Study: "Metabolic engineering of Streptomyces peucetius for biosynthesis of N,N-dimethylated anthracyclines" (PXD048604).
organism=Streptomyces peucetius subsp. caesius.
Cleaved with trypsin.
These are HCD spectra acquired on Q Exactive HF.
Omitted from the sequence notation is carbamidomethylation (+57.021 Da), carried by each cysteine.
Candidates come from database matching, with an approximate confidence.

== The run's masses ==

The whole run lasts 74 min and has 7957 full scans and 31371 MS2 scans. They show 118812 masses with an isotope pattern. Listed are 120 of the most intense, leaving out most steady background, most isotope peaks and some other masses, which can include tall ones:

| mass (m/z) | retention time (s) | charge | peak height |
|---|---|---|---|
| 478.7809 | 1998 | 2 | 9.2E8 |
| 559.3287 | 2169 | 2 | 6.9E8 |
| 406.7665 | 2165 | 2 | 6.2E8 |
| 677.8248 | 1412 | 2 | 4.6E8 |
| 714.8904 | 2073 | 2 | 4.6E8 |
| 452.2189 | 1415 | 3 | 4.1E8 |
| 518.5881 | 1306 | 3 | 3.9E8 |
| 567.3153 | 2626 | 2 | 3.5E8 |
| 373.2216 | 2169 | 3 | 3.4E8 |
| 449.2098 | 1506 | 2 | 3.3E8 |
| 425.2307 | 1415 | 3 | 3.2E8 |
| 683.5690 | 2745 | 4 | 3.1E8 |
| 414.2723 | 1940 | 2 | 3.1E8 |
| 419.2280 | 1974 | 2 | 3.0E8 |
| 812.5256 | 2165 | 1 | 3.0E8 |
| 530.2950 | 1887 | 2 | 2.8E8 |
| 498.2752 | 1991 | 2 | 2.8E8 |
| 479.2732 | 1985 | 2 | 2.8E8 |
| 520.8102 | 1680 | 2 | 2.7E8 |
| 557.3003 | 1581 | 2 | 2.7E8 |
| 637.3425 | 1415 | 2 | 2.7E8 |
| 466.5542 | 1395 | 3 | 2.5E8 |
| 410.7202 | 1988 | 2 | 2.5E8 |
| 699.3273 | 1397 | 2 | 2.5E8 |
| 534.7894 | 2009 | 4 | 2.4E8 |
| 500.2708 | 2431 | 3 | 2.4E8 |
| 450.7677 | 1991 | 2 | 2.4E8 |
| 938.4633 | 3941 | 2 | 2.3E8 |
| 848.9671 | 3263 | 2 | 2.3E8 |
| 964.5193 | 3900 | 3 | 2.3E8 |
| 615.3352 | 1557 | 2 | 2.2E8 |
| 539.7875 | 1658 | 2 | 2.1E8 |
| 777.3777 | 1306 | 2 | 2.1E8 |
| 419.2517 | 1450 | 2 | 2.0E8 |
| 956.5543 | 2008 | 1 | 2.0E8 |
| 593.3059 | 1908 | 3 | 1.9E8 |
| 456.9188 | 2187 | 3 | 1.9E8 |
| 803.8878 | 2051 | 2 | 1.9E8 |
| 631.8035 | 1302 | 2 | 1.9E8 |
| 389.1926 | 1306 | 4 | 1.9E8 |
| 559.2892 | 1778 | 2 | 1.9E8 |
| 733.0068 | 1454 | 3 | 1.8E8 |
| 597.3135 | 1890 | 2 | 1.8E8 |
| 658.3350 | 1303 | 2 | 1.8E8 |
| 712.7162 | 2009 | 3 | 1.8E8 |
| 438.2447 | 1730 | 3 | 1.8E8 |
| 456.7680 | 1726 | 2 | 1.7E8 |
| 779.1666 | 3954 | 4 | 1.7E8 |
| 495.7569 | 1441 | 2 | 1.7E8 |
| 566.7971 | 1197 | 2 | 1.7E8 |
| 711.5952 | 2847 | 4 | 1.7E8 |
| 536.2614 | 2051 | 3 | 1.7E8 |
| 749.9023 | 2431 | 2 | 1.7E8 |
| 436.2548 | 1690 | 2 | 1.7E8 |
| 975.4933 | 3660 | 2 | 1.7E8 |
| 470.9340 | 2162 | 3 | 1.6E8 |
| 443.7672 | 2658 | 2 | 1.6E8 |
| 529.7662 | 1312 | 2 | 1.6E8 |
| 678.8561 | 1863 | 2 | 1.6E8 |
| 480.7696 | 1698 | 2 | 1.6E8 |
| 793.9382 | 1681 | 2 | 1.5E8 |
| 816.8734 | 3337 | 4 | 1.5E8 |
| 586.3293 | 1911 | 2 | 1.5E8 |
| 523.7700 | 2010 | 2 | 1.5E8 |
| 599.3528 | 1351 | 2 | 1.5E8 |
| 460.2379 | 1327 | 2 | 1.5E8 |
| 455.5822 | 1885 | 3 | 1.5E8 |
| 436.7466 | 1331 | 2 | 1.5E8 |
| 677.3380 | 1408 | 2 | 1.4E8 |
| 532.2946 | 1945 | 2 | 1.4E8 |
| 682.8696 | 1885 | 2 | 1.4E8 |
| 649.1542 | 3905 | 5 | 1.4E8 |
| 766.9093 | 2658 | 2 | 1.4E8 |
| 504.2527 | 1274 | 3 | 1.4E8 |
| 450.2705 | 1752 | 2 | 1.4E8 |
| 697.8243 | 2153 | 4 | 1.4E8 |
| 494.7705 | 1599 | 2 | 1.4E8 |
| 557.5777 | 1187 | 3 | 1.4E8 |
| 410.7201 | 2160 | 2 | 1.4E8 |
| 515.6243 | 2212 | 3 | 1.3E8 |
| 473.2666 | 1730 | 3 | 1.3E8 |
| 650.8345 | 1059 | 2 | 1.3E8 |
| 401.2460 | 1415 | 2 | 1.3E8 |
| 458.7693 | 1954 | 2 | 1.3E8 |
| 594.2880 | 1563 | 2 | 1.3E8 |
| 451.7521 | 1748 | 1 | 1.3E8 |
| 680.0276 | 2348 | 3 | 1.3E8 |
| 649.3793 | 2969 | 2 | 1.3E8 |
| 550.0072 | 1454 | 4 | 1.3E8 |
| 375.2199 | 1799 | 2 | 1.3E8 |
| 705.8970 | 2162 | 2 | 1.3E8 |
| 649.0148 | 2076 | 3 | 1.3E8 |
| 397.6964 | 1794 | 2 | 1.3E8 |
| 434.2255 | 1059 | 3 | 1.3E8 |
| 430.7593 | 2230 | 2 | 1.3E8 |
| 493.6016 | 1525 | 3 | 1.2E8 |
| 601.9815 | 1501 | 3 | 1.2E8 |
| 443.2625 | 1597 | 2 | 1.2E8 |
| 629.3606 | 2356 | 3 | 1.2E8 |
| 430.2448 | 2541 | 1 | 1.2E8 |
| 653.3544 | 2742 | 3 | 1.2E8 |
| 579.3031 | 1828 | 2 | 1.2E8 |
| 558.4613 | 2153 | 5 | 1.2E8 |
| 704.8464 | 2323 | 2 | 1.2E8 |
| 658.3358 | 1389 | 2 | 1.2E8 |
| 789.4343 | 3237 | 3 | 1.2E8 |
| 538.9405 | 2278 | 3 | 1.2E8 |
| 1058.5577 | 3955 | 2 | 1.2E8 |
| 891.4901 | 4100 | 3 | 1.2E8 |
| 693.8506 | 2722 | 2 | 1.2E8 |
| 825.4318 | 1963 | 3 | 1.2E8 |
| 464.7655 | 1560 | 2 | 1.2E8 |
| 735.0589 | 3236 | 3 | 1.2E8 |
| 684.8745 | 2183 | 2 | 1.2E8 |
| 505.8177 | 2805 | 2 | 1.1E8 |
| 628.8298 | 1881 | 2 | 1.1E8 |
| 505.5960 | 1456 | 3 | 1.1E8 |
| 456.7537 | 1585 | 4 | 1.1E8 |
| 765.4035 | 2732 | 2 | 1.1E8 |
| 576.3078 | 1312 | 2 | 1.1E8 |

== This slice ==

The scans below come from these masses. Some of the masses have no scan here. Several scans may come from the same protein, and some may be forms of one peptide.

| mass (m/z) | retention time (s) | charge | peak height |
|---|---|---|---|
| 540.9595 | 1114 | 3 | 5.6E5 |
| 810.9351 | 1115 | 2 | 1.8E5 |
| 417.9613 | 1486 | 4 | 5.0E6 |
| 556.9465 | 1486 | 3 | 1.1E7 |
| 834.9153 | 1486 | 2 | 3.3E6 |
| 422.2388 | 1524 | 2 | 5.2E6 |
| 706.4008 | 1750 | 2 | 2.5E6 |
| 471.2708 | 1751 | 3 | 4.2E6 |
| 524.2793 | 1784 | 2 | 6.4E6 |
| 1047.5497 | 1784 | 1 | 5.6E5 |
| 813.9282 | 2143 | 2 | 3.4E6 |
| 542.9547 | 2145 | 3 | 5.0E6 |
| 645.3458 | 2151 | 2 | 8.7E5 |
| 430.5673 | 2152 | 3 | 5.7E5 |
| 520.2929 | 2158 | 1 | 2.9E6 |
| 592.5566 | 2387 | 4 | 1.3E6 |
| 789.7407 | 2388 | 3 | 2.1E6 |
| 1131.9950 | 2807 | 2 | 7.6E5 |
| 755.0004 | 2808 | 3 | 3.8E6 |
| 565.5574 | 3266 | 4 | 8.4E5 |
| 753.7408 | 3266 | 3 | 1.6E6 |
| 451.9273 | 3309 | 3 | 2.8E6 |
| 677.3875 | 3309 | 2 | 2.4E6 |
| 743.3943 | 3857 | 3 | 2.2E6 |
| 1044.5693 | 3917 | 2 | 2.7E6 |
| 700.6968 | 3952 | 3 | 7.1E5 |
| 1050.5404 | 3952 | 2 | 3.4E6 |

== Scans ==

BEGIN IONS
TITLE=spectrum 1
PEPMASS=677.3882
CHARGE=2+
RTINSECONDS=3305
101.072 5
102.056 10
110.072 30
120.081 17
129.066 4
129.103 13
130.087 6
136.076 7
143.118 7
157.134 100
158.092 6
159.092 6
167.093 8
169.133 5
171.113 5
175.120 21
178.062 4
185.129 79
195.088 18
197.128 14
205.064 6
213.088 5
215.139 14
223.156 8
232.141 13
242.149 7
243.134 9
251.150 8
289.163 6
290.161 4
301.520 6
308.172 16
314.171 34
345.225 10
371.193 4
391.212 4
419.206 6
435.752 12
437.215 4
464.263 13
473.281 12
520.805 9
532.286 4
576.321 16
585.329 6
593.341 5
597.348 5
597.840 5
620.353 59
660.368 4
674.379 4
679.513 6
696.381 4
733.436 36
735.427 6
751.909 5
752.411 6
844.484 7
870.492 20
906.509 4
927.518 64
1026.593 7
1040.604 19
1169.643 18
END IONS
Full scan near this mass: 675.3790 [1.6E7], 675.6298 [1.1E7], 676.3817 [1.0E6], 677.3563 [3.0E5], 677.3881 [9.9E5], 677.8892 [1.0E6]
Assignment: AIEIGHIFQLGR, 0.99
Assigned peaks: 175.120 y1, 232.141 y2, 345.225 y3, 473.281 y4, 620.353 y5, 733.436 y6, 870.492 y7, 435.752 y7^2, 927.518 y8, 464.263 y8^2, 1040.604 y9, 520.805 y9^2, 1169.643 y10, 585.329 y10^2, 185.129 b2, 314.171 b3, 158.092 y1-17, 576.321 y10-18^2, 157.134 a2, 143.118 internal-IG-28, 167.093 internal-GH-28, 171.113 internal-IG, 195.088 internal-GH, 215.139 internal-IE-28, 223.156 internal-HI-28, 242.149 internal-QL, 243.134 internal-IE, 251.150 internal-HI, 308.172 internal-IGH, 437.215 internal-EIGH, 101.072 Q immonium, 102.056 E immonium, 110.072 H immonium, 120.081 F immonium

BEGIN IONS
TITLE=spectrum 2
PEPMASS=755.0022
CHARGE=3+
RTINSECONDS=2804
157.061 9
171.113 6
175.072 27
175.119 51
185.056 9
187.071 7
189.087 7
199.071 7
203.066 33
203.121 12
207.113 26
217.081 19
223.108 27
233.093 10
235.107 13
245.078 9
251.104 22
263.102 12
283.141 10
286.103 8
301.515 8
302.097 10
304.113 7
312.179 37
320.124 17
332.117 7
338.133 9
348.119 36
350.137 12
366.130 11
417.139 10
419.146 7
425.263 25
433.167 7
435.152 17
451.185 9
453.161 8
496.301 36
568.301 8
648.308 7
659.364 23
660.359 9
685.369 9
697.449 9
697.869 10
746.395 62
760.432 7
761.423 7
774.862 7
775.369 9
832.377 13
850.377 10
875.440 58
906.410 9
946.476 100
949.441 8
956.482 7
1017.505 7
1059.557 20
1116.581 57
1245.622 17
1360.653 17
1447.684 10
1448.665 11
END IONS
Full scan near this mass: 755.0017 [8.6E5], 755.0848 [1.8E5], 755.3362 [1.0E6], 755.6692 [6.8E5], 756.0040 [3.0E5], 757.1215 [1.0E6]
Assignment: DSYSFDTSDEGLAESYALHR, 0.99
Assigned peaks: 175.119 y1, 312.179 y2, 425.263 y3, 496.301 y4, 659.364 y5, 746.395 y6, 875.440 y7, 946.476 y8, 1059.557 y9, 1116.581 y10, 1245.622 y11, 1360.653 y12, 1447.684 y13, 774.862 y14^2, 832.377 y15^2, 949.441 y17^2, 203.066 b2, 366.130 b3, 453.161 b4, 185.056 b2-18, 348.119 b3-18, 435.152 b4-18, 175.072 a2, 338.133 a3, 171.113 internal-GL, 187.071 internal-EG, 189.087 internal-TS, 199.071 internal-DT-18, 207.113 internal-SF-28, 217.081 internal-DT, 223.108 internal-SY-28, 233.093 internal-SY-18, 235.107 internal-SF, 245.078 internal-DE, 251.104 internal-SY, 263.102 internal-FD, 286.103 internal-DTS-18, 302.097 internal-DEG, 304.113 internal-DTS, 350.137 internal-SFD, 451.185 internal-SFDT, 775.369 y14^2+i

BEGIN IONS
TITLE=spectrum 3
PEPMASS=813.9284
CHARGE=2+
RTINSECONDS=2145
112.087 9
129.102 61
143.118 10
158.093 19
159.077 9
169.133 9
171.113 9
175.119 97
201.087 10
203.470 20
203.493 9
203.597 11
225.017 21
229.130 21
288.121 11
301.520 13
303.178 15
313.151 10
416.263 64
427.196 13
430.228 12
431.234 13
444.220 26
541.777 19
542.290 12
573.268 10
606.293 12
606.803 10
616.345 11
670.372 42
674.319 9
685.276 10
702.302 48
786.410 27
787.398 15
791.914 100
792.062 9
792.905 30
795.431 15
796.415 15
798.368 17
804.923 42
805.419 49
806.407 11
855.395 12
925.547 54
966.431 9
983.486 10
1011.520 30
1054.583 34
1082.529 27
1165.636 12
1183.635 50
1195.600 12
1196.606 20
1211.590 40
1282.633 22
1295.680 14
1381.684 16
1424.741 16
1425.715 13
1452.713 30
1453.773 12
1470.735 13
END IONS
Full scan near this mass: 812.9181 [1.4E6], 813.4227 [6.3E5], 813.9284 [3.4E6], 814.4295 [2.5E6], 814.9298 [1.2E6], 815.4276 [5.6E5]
Assignment: TGEREELPVAEAVAR, 0.99
Assigned peaks: 175.119 y1, 416.263 y4, 616.345 y6, 925.547 y9, 1054.583 y10, 1183.635 y11, 670.372 y12^2, 159.077 b2, 288.121 b3, 444.220 b4, 573.268 b5, 702.302 b6, 1011.520 b9, 1082.529 b10, 541.777 b10^2, 1211.590 b11, 606.293 b11^2, 1282.633 b12, 1381.684 b13, 1452.713 b14, 158.093 y1-17, 229.130 y2-17, 795.431 y8-17, 1165.636 y11-18, 427.196 b4-17, 685.276 b6-17, 798.368 b7-17, 1424.741 a14, 804.923 precursor-18^2, 805.419 precursor-17^2, 143.118 internal-VA-28, 171.113 internal-VA, 201.087 internal-AE, 112.087 R-17 immonium

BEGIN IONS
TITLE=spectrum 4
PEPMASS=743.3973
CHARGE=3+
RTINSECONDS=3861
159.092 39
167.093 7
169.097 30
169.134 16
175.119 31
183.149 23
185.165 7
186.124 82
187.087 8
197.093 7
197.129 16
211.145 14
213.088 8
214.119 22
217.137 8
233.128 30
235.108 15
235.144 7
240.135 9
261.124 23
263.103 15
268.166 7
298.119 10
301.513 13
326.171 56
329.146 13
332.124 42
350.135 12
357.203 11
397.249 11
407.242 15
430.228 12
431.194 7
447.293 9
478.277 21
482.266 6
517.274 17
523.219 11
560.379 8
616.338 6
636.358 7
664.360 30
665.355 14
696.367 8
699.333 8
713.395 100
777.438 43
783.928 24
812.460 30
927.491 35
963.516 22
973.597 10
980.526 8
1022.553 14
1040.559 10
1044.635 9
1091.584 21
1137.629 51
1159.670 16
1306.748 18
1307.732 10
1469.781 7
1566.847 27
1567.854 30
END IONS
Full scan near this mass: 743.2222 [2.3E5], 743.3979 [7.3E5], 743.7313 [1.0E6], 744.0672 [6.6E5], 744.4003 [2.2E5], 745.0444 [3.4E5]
Assignment: NVDFSVPYFDATQALLATKK, 0.99
Assigned peaks: 447.293 y4, 560.379 y5, 973.597 y9, 1044.635 y10, 1159.670 y11, 1306.748 y12, 1469.781 y13, 1566.847 y14, 783.928 y14^2, 214.119 b2, 329.146 b3, 197.093 b2-17, 186.124 a2, 332.124 internal-DFS-18, 350.135 internal-DFS, 523.219 internal-PYFD, 1567.854 y14+i

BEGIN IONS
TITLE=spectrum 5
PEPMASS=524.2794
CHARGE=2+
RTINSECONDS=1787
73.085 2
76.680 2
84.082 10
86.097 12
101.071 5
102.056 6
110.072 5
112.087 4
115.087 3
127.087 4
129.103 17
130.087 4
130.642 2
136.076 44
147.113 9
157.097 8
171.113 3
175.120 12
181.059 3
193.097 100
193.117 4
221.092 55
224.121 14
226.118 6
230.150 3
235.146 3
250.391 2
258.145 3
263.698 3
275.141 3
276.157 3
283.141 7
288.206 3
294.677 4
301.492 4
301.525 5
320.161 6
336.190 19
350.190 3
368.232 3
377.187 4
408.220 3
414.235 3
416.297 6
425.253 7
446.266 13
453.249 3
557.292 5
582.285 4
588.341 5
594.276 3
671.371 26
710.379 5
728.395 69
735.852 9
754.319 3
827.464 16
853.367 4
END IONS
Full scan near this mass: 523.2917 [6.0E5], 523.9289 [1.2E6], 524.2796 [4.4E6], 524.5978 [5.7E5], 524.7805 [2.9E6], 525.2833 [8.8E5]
Assignment: GYVGPQGLEK, 0.99
Assigned peaks: 147.113 y1, 276.157 y2, 446.266 y4, 671.371 y6, 336.190 y6^2, 728.395 y7, 827.464 y8, 414.235 y8^2, 221.092 b2, 320.161 b3, 377.187 b4, 129.103 y1-18, 130.087 y1-17, 258.145 y2-18, 557.292 y5-17, 710.379 y7-18, 193.097 a2, 157.097 internal-VG, 171.113 internal-GL, 226.118 internal-PQ, 283.141 internal-GPQ, 84.082 K-17 immonium, 86.097 L/I immonium, 101.071 Q immonium, 102.056 E immonium, 136.076 Y immonium

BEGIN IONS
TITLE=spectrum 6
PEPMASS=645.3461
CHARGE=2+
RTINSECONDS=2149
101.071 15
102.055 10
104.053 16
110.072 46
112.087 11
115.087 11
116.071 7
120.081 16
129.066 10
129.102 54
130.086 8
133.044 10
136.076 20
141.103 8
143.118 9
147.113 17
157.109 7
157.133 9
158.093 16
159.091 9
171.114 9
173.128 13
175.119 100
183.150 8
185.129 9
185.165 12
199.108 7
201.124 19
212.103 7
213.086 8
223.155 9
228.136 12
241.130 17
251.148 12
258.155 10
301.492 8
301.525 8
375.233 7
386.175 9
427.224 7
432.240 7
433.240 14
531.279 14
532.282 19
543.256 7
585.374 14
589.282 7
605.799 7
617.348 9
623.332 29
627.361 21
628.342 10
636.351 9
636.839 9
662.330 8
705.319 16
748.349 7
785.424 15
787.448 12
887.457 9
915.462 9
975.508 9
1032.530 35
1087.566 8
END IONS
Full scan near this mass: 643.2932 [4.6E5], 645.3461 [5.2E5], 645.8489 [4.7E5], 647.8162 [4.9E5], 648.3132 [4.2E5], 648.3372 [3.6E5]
Assignment: TRGGMAMPITVR, 0.99
Assigned peaks: 175.119 y1, 375.233 y3, 585.374 y5, 787.448 y7, 975.508 y9, 1032.530 y10, 258.155 b2, 705.319 b7, 915.462 b9, 157.109 y1-18, 158.093 y1-17, 241.130 b2-17, 887.457 a9, 636.351 precursor-18^2, 636.839 precursor-17^2, 104.053 M immonium, 112.087 R-17 immonium

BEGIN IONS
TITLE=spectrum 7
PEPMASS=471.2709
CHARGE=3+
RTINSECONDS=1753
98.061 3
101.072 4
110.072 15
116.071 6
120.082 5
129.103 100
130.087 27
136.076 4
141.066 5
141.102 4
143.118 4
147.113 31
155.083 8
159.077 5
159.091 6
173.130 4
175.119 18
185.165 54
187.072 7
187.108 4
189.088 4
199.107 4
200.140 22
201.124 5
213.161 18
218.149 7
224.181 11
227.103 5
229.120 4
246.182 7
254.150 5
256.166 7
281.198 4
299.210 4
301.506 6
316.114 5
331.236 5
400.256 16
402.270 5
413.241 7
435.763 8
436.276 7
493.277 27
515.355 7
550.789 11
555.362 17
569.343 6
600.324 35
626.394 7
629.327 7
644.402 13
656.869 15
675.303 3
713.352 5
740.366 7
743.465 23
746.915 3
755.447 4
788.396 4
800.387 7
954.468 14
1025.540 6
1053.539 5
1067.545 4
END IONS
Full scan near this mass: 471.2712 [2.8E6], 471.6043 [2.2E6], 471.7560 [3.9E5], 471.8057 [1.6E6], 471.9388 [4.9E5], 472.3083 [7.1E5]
Assignment: VLVDDRAGVSPGVK, 0.99
Assigned peaks: 147.113 y1, 246.182 y2, 400.256 y4, 435.763 y9^2, 493.277 y10^2, 550.789 y11^2, 600.324 y12^2, 656.869 y13^2, 213.161 b2, 129.103 y1-18, 130.087 y1-17, 185.165 a2, 254.150 internal-PGV
Apparently also in the isolation window: AKVEIALAK (2+, m/z 471.80): 200.140 b2, 218.149 y2, 299.210 b3, 331.236 y3, 402.270 y4, 515.355 y5, 644.402 y6, 743.465 y7

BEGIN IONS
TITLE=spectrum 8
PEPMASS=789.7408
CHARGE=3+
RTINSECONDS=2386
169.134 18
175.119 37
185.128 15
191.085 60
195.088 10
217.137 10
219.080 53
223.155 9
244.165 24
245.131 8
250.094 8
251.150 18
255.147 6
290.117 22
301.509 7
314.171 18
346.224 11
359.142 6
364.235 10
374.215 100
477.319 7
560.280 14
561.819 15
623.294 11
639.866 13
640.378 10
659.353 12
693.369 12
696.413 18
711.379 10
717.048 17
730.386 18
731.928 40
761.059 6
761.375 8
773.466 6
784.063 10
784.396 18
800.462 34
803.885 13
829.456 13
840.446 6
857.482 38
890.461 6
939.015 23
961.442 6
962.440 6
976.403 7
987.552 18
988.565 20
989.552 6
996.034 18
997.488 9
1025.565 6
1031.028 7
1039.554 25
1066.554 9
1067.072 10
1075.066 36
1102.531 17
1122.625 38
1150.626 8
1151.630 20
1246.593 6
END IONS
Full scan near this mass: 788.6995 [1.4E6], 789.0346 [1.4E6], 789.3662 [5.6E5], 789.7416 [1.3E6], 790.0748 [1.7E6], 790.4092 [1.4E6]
Assignment: SMASNYNHALRPPVVAVADGAAR, 0.99
Assigned peaks: 175.119 y1, 374.215 y4, 560.280 y6, 659.353 y7, 730.386 y8, 829.456 y9, 1025.565 y11, 1122.625 y12, 561.819 y12^2, 639.866 y13^2, 696.413 y14^2, 731.928 y15^2, 800.462 y16^2, 857.482 y17^2, 939.015 y18^2, 996.034 y19^2, 1039.554 y20^2, 693.369 y20^3, 1075.066 y21^2, 717.048 y21^3, 219.080 b2, 290.117 b3, 976.403 b9, 623.294 b11^2, 1031.028 y20-17^2, 1066.554 y21-17^2, 359.142 b4-18, 761.375 b14-17^2, 191.085 a2, 784.063 precursor-17^3, 185.128 internal-AL, 784.396 precursor-17^3+i

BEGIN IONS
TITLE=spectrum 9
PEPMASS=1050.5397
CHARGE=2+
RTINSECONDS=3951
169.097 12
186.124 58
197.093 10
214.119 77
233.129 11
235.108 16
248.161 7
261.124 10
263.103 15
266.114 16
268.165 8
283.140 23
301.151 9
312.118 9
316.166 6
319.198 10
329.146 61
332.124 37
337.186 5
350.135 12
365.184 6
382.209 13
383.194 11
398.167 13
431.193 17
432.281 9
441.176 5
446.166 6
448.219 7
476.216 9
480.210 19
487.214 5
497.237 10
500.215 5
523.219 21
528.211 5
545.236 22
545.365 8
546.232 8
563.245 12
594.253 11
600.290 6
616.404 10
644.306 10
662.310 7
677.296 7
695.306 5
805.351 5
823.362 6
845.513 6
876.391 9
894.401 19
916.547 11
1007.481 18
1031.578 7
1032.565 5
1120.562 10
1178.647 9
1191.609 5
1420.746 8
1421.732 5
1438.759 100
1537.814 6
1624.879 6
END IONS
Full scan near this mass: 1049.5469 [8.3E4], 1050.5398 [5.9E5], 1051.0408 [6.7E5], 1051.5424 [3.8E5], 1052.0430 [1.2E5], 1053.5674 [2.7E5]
Against scan 4, the neutral mass is about 128.11 Da lighter. Recurring here: that scan's b2 and b3. Moved by the same mass: that scan's y5 to 432.281 (y4 here), y10 to 916.547 (y9 here), y11 to 1031.578 (y10 here), y12 to 1178.647 (y11 here), y14 to 1438.759 (y13 here).
Assignment: NVDFSVPYFDATQALLATK, 0.99
Assigned peaks: 248.161 y2, 319.198 y3, 432.281 y4, 545.365 y5, 616.404 y6, 845.513 y8, 916.547 y9, 1031.578 y10, 1178.647 y11, 1438.759 y13, 1537.814 y14, 1624.879 y15, 214.119 b2, 329.146 b3, 476.216 b4, 563.245 b5, 662.310 b6, 1420.746 y13-18, 1421.732 y13-17, 197.093 b2-17, 312.118 b3-17, 545.236 b5-18, 644.306 b6-18, 186.124 a2, 301.151 a3, 448.219 a4, 233.129 internal-PY-28, 235.108 internal-FS, 261.124 internal-PY, 263.103 internal-DF, 332.124 internal-DFS-18, 350.135 internal-DFS, 523.219 internal-PYFD, 594.253 internal-PYFDA, 695.306 internal-PYFDAT

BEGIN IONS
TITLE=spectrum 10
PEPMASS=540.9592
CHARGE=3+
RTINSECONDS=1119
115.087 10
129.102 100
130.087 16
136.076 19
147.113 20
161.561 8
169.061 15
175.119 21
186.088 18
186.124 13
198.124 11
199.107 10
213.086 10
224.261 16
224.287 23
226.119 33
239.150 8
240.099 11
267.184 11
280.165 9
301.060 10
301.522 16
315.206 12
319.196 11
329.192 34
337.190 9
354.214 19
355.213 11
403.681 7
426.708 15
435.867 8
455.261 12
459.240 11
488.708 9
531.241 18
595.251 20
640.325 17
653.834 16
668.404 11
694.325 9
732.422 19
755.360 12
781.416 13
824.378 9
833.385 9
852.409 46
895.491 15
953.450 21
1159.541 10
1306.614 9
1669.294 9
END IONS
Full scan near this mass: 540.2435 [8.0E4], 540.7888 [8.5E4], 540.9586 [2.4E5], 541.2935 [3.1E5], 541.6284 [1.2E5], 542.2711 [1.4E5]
Assignment: KSVPQKTPDYSATAK, 0.99
Assigned peaks: 147.113 y1, 319.196 y3, 640.325 y6, 755.360 y7, 852.409 y8, 426.708 y8^2, 953.450 y9, 653.834 y12^2, 315.206 b3, 668.404 b6, 129.102 y1-18, 130.087 y1-17, 198.124 b2-18, 199.107 b2-17, 354.214 internal-PQK, 455.261 internal-PQKT, 136.076 Y immonium

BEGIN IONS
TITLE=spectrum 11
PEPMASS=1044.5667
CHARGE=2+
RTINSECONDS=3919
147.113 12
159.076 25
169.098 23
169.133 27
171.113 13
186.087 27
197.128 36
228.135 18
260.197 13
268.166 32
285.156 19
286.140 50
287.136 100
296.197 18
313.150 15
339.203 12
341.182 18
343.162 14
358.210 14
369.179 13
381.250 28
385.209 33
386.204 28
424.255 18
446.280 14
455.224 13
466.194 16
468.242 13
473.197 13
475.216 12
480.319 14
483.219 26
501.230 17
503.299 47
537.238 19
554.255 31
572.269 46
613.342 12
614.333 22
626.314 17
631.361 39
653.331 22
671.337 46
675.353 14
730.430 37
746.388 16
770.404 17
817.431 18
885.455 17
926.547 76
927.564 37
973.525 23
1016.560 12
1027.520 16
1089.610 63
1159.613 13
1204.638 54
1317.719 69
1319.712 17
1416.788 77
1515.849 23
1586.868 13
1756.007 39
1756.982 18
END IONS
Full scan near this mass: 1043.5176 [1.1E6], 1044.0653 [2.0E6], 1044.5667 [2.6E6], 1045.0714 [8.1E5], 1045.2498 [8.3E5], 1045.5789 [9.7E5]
Assignment: TGQVDAVVIDYPVVQGWLK with an M+1 precursor, 0.99
Assigned peaks: 147.113 y1, 260.197 y2, 446.280 y3, 503.299 y4, 631.361 y5, 730.430 y6, 926.547 y8, 1089.610 y9, 1204.638 y10, 1317.719 y11, 1416.788 y12, 1515.849 y13, 159.076 b2, 287.136 b3, 386.204 b4, 501.230 b5, 572.269 b6, 671.337 b7, 770.404 b8, 614.333 y5-17, 369.179 b4-17, 483.219 b5-18, 554.255 b6-18, 653.331 b7-18, 358.210 a4, 169.133 internal-PV-28, 171.113 internal-AV, 186.087 internal-GQ, 197.128 internal-PV, 228.135 internal-QV, 285.156 internal-GQV, 286.140 internal-VDA, 296.197 internal-PVV, 343.162 internal-QVD, 385.209 internal-VDAV, 424.255 internal-PVVQ, 475.216 internal-DYPV

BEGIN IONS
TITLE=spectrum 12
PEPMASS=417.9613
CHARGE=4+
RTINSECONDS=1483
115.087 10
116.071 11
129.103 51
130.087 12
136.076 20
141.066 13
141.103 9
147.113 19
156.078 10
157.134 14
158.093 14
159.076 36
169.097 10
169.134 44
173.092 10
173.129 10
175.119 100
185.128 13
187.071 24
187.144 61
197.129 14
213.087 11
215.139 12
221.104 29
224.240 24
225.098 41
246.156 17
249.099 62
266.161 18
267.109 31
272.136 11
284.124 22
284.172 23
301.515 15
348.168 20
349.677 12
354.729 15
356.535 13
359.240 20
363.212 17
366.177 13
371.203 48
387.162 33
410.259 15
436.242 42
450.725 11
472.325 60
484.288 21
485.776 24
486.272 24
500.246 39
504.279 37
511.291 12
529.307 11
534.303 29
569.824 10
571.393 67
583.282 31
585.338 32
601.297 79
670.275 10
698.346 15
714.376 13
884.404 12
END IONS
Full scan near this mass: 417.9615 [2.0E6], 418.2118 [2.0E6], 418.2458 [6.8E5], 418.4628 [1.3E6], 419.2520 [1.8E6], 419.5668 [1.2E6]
Assignment: TLRDDPADAETLSHK, 0.99
Assigned peaks: 147.113 y1, 284.172 y2, 371.203 y3, 484.288 y4, 585.338 y5, 714.376 y6, 450.725 y8^2, 215.139 b2, 486.272 b4, 601.297 b5, 698.346 b6, 349.677 b6^2, 884.404 b8, 129.103 y1-18, 130.087 y1-17, 266.161 y2-18, 197.129 b2-18, 583.282 b5-18, 187.144 a2, 284.124 internal-DPA, 387.162 internal-RDD, 500.246 internal-LRDD

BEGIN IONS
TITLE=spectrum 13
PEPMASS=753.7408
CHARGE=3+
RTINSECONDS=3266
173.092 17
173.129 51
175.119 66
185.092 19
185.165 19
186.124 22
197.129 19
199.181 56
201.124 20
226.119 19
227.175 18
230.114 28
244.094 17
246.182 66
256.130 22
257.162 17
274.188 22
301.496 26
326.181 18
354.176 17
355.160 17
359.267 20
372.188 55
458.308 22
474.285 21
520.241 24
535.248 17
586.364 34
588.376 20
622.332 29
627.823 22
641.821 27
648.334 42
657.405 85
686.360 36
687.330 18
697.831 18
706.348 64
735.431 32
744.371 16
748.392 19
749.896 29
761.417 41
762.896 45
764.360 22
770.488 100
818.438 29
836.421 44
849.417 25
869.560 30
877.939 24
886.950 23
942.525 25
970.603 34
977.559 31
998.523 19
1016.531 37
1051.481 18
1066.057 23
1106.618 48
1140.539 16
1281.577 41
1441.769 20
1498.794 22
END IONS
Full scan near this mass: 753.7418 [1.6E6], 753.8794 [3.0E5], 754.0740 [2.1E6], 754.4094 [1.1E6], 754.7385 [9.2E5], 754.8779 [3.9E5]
Assignment: KGADYLLGPTHEEIFTQLVK, 0.99
Assigned peaks: 246.182 y2, 359.267 y3, 588.376 y5, 735.431 y6, 977.559 y8, 1106.618 y9, 622.332 y10^2, 1441.769 y12, 1498.794 y13, 749.896 y13^2, 1066.057 y19^2, 186.124 b2, 257.162 b3, 372.188 b4, 535.248 b5, 648.334 b6, 761.417 b7, 818.438 b8, 1016.531 b10, 641.821 b12^2, 706.348 b13^2, 762.896 b14^2, 836.421 b15^2, 886.950 b16^2, 354.176 b4-18, 355.160 b4-17, 998.523 b10-18, 697.831 b13-17^2, 877.939 b16-18^2, 199.181 internal-LL-28, 227.175 internal-LL, 230.114 internal-TQ, 244.094 internal-GAD, 256.130 internal-GPT

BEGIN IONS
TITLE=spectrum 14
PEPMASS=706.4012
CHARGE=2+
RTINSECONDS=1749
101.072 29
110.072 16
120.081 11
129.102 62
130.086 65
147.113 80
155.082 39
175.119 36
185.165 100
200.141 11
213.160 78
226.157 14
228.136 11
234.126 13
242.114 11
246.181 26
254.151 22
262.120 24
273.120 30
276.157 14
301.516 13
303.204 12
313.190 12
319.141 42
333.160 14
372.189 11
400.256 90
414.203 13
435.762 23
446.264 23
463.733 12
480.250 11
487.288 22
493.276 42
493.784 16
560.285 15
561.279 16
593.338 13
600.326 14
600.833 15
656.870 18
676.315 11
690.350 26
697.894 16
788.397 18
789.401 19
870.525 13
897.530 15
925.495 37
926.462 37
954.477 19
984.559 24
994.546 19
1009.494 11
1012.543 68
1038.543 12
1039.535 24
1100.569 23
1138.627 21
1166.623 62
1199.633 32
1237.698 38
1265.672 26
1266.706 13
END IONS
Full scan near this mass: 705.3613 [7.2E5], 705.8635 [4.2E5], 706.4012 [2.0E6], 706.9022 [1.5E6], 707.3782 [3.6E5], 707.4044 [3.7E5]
Same neutral mass as scan 7, in a different charge state and at about the same time. Recurring here: scan 7's b2, y1, y2, y4, y9^2, y10^2, y12^2 and y13^2.
Assignment: VLVDDRAGVSPGVK, 0.99
Assigned peaks: 147.113 y1, 246.181 y2, 303.204 y3, 400.256 y4, 487.288 y5, 435.762 y9^2, 493.276 y10^2, 1100.569 y11, 1199.633 y12, 600.326 y12^2, 656.870 y13^2, 213.160 b2, 1012.543 b10, 1166.623 b12, 129.102 y1-18, 130.086 y1-17, 313.190 y7-18^2, 185.165 a2, 1138.627 a12, 155.082 internal-PG, 228.136 internal-AGV, 242.114 internal-SPG, 254.151 internal-PGV, 600.833 y12^2+i

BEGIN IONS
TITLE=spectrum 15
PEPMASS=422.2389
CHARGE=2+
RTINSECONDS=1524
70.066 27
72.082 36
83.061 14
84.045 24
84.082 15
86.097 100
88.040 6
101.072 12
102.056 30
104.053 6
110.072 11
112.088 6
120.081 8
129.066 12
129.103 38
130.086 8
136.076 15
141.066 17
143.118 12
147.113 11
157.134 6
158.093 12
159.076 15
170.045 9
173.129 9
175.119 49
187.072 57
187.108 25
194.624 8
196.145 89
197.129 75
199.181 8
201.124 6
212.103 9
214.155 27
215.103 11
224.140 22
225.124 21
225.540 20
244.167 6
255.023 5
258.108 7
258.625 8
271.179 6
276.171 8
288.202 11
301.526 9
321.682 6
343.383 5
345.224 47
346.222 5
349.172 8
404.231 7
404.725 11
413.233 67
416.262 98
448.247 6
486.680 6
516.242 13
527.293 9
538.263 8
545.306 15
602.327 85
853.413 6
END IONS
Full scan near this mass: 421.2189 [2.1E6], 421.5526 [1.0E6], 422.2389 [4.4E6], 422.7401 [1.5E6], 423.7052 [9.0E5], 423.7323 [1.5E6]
Assignment: QLGEAGLR, 0.99
Assigned peaks: 175.119 y1, 288.202 y2, 345.224 y3, 416.262 y4, 545.306 y5, 602.327 y6, 158.093 y1-17, 527.293 y5-18, 224.140 b2-18, 225.124 b2-17, 538.263 b6-18, 101.072 a1, 214.155 a2, 271.179 a3, 413.233 precursor-18^2, 129.066 internal-AG, 159.076 internal-GE-28, 187.072 internal-GE, 258.108 internal-GEA, 84.045 E-18 immonium, 86.097 L/I immonium, 102.056 E immonium, 112.088 R-17 immonium

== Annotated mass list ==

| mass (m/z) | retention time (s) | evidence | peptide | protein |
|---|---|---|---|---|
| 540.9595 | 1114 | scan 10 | KSVPQKTPDYSATAK | - |
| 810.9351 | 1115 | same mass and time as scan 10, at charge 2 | KSVPQKTPDYSATAK | - |
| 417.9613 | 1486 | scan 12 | TLRDDPADAETLSHK | proS |
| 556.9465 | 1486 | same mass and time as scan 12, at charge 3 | TLRDDPADAETLSHK | proS |
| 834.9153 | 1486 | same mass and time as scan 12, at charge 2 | TLRDDPADAETLSHK | proS |
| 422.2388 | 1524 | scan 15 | QLGEAGLR | proS |
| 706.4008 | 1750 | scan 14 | VLVDDRAGVSPGVK | proS |
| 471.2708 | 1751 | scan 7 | VLVDDRAGVSPGVK | proS |
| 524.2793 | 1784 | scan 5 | GYVGPQGLEK | proS |
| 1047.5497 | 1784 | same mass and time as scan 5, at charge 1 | GYVGPQGLEK | proS |
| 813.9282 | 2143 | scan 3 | TGEREELPVAEAVAR | proS |
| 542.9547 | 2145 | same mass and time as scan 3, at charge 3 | TGEREELPVAEAVAR | proS |
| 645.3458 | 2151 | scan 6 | TRGGMAMPITVR | - |
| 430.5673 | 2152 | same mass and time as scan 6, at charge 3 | TRGGMAMPITVR | - |
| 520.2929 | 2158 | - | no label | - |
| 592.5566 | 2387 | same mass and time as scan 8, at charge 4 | SMASNYNHALRPPVVAVADGAAR | - |
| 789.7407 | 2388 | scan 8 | SMASNYNHALRPPVVAVADGAAR | - |
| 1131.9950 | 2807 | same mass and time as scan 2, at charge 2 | DSYSFDTSDEGLAESYALHR | proS |
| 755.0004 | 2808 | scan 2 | DSYSFDTSDEGLAESYALHR | proS |
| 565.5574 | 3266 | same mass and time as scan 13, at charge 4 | KGADYLLGPTHEEIFTQLVK | proS |
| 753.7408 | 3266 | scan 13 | KGADYLLGPTHEEIFTQLVK | proS |
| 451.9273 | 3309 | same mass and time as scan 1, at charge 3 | AIEIGHIFQLGR | proS |
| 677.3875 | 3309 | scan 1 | AIEIGHIFQLGR | proS |
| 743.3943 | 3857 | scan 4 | NVDFSVPYFDATQALLATKK | ABC transporter substrate-binding protein (A0ABY6IIE9) |
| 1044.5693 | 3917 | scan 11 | TGQVDAVVIDYPVVQGWLK with an M+1 precursor | ABC transporter substrate-binding protein (A0ABY6IIE9) |
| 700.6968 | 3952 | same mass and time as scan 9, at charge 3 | NVDFSVPYFDATQALLATK | ABC transporter substrate-binding protein (A0ABY6IIE9) |
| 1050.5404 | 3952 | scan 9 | NVDFSVPYFDATQALLATK | ABC transporter substrate-binding protein (A0ABY6IIE9) |

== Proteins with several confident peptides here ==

- Scans 1, 2, 3, 5, 7, 12, 13, 14 and 15: 8 peptides of Proline--tRNA ligase (proS, A0ABY6IFW4). These scans cover residues 14-28, 104-123, 163-182, 334-343, 407-418, 495-516 and 547-561 of its 564 residues.
- Scans 4, 9 and 11: 3 peptides of ABC transporter substrate-binding protein (OGH68_34655, A0ABY6IIE9). These scans cover residues 104-123 and 173-191 of its 255 residues.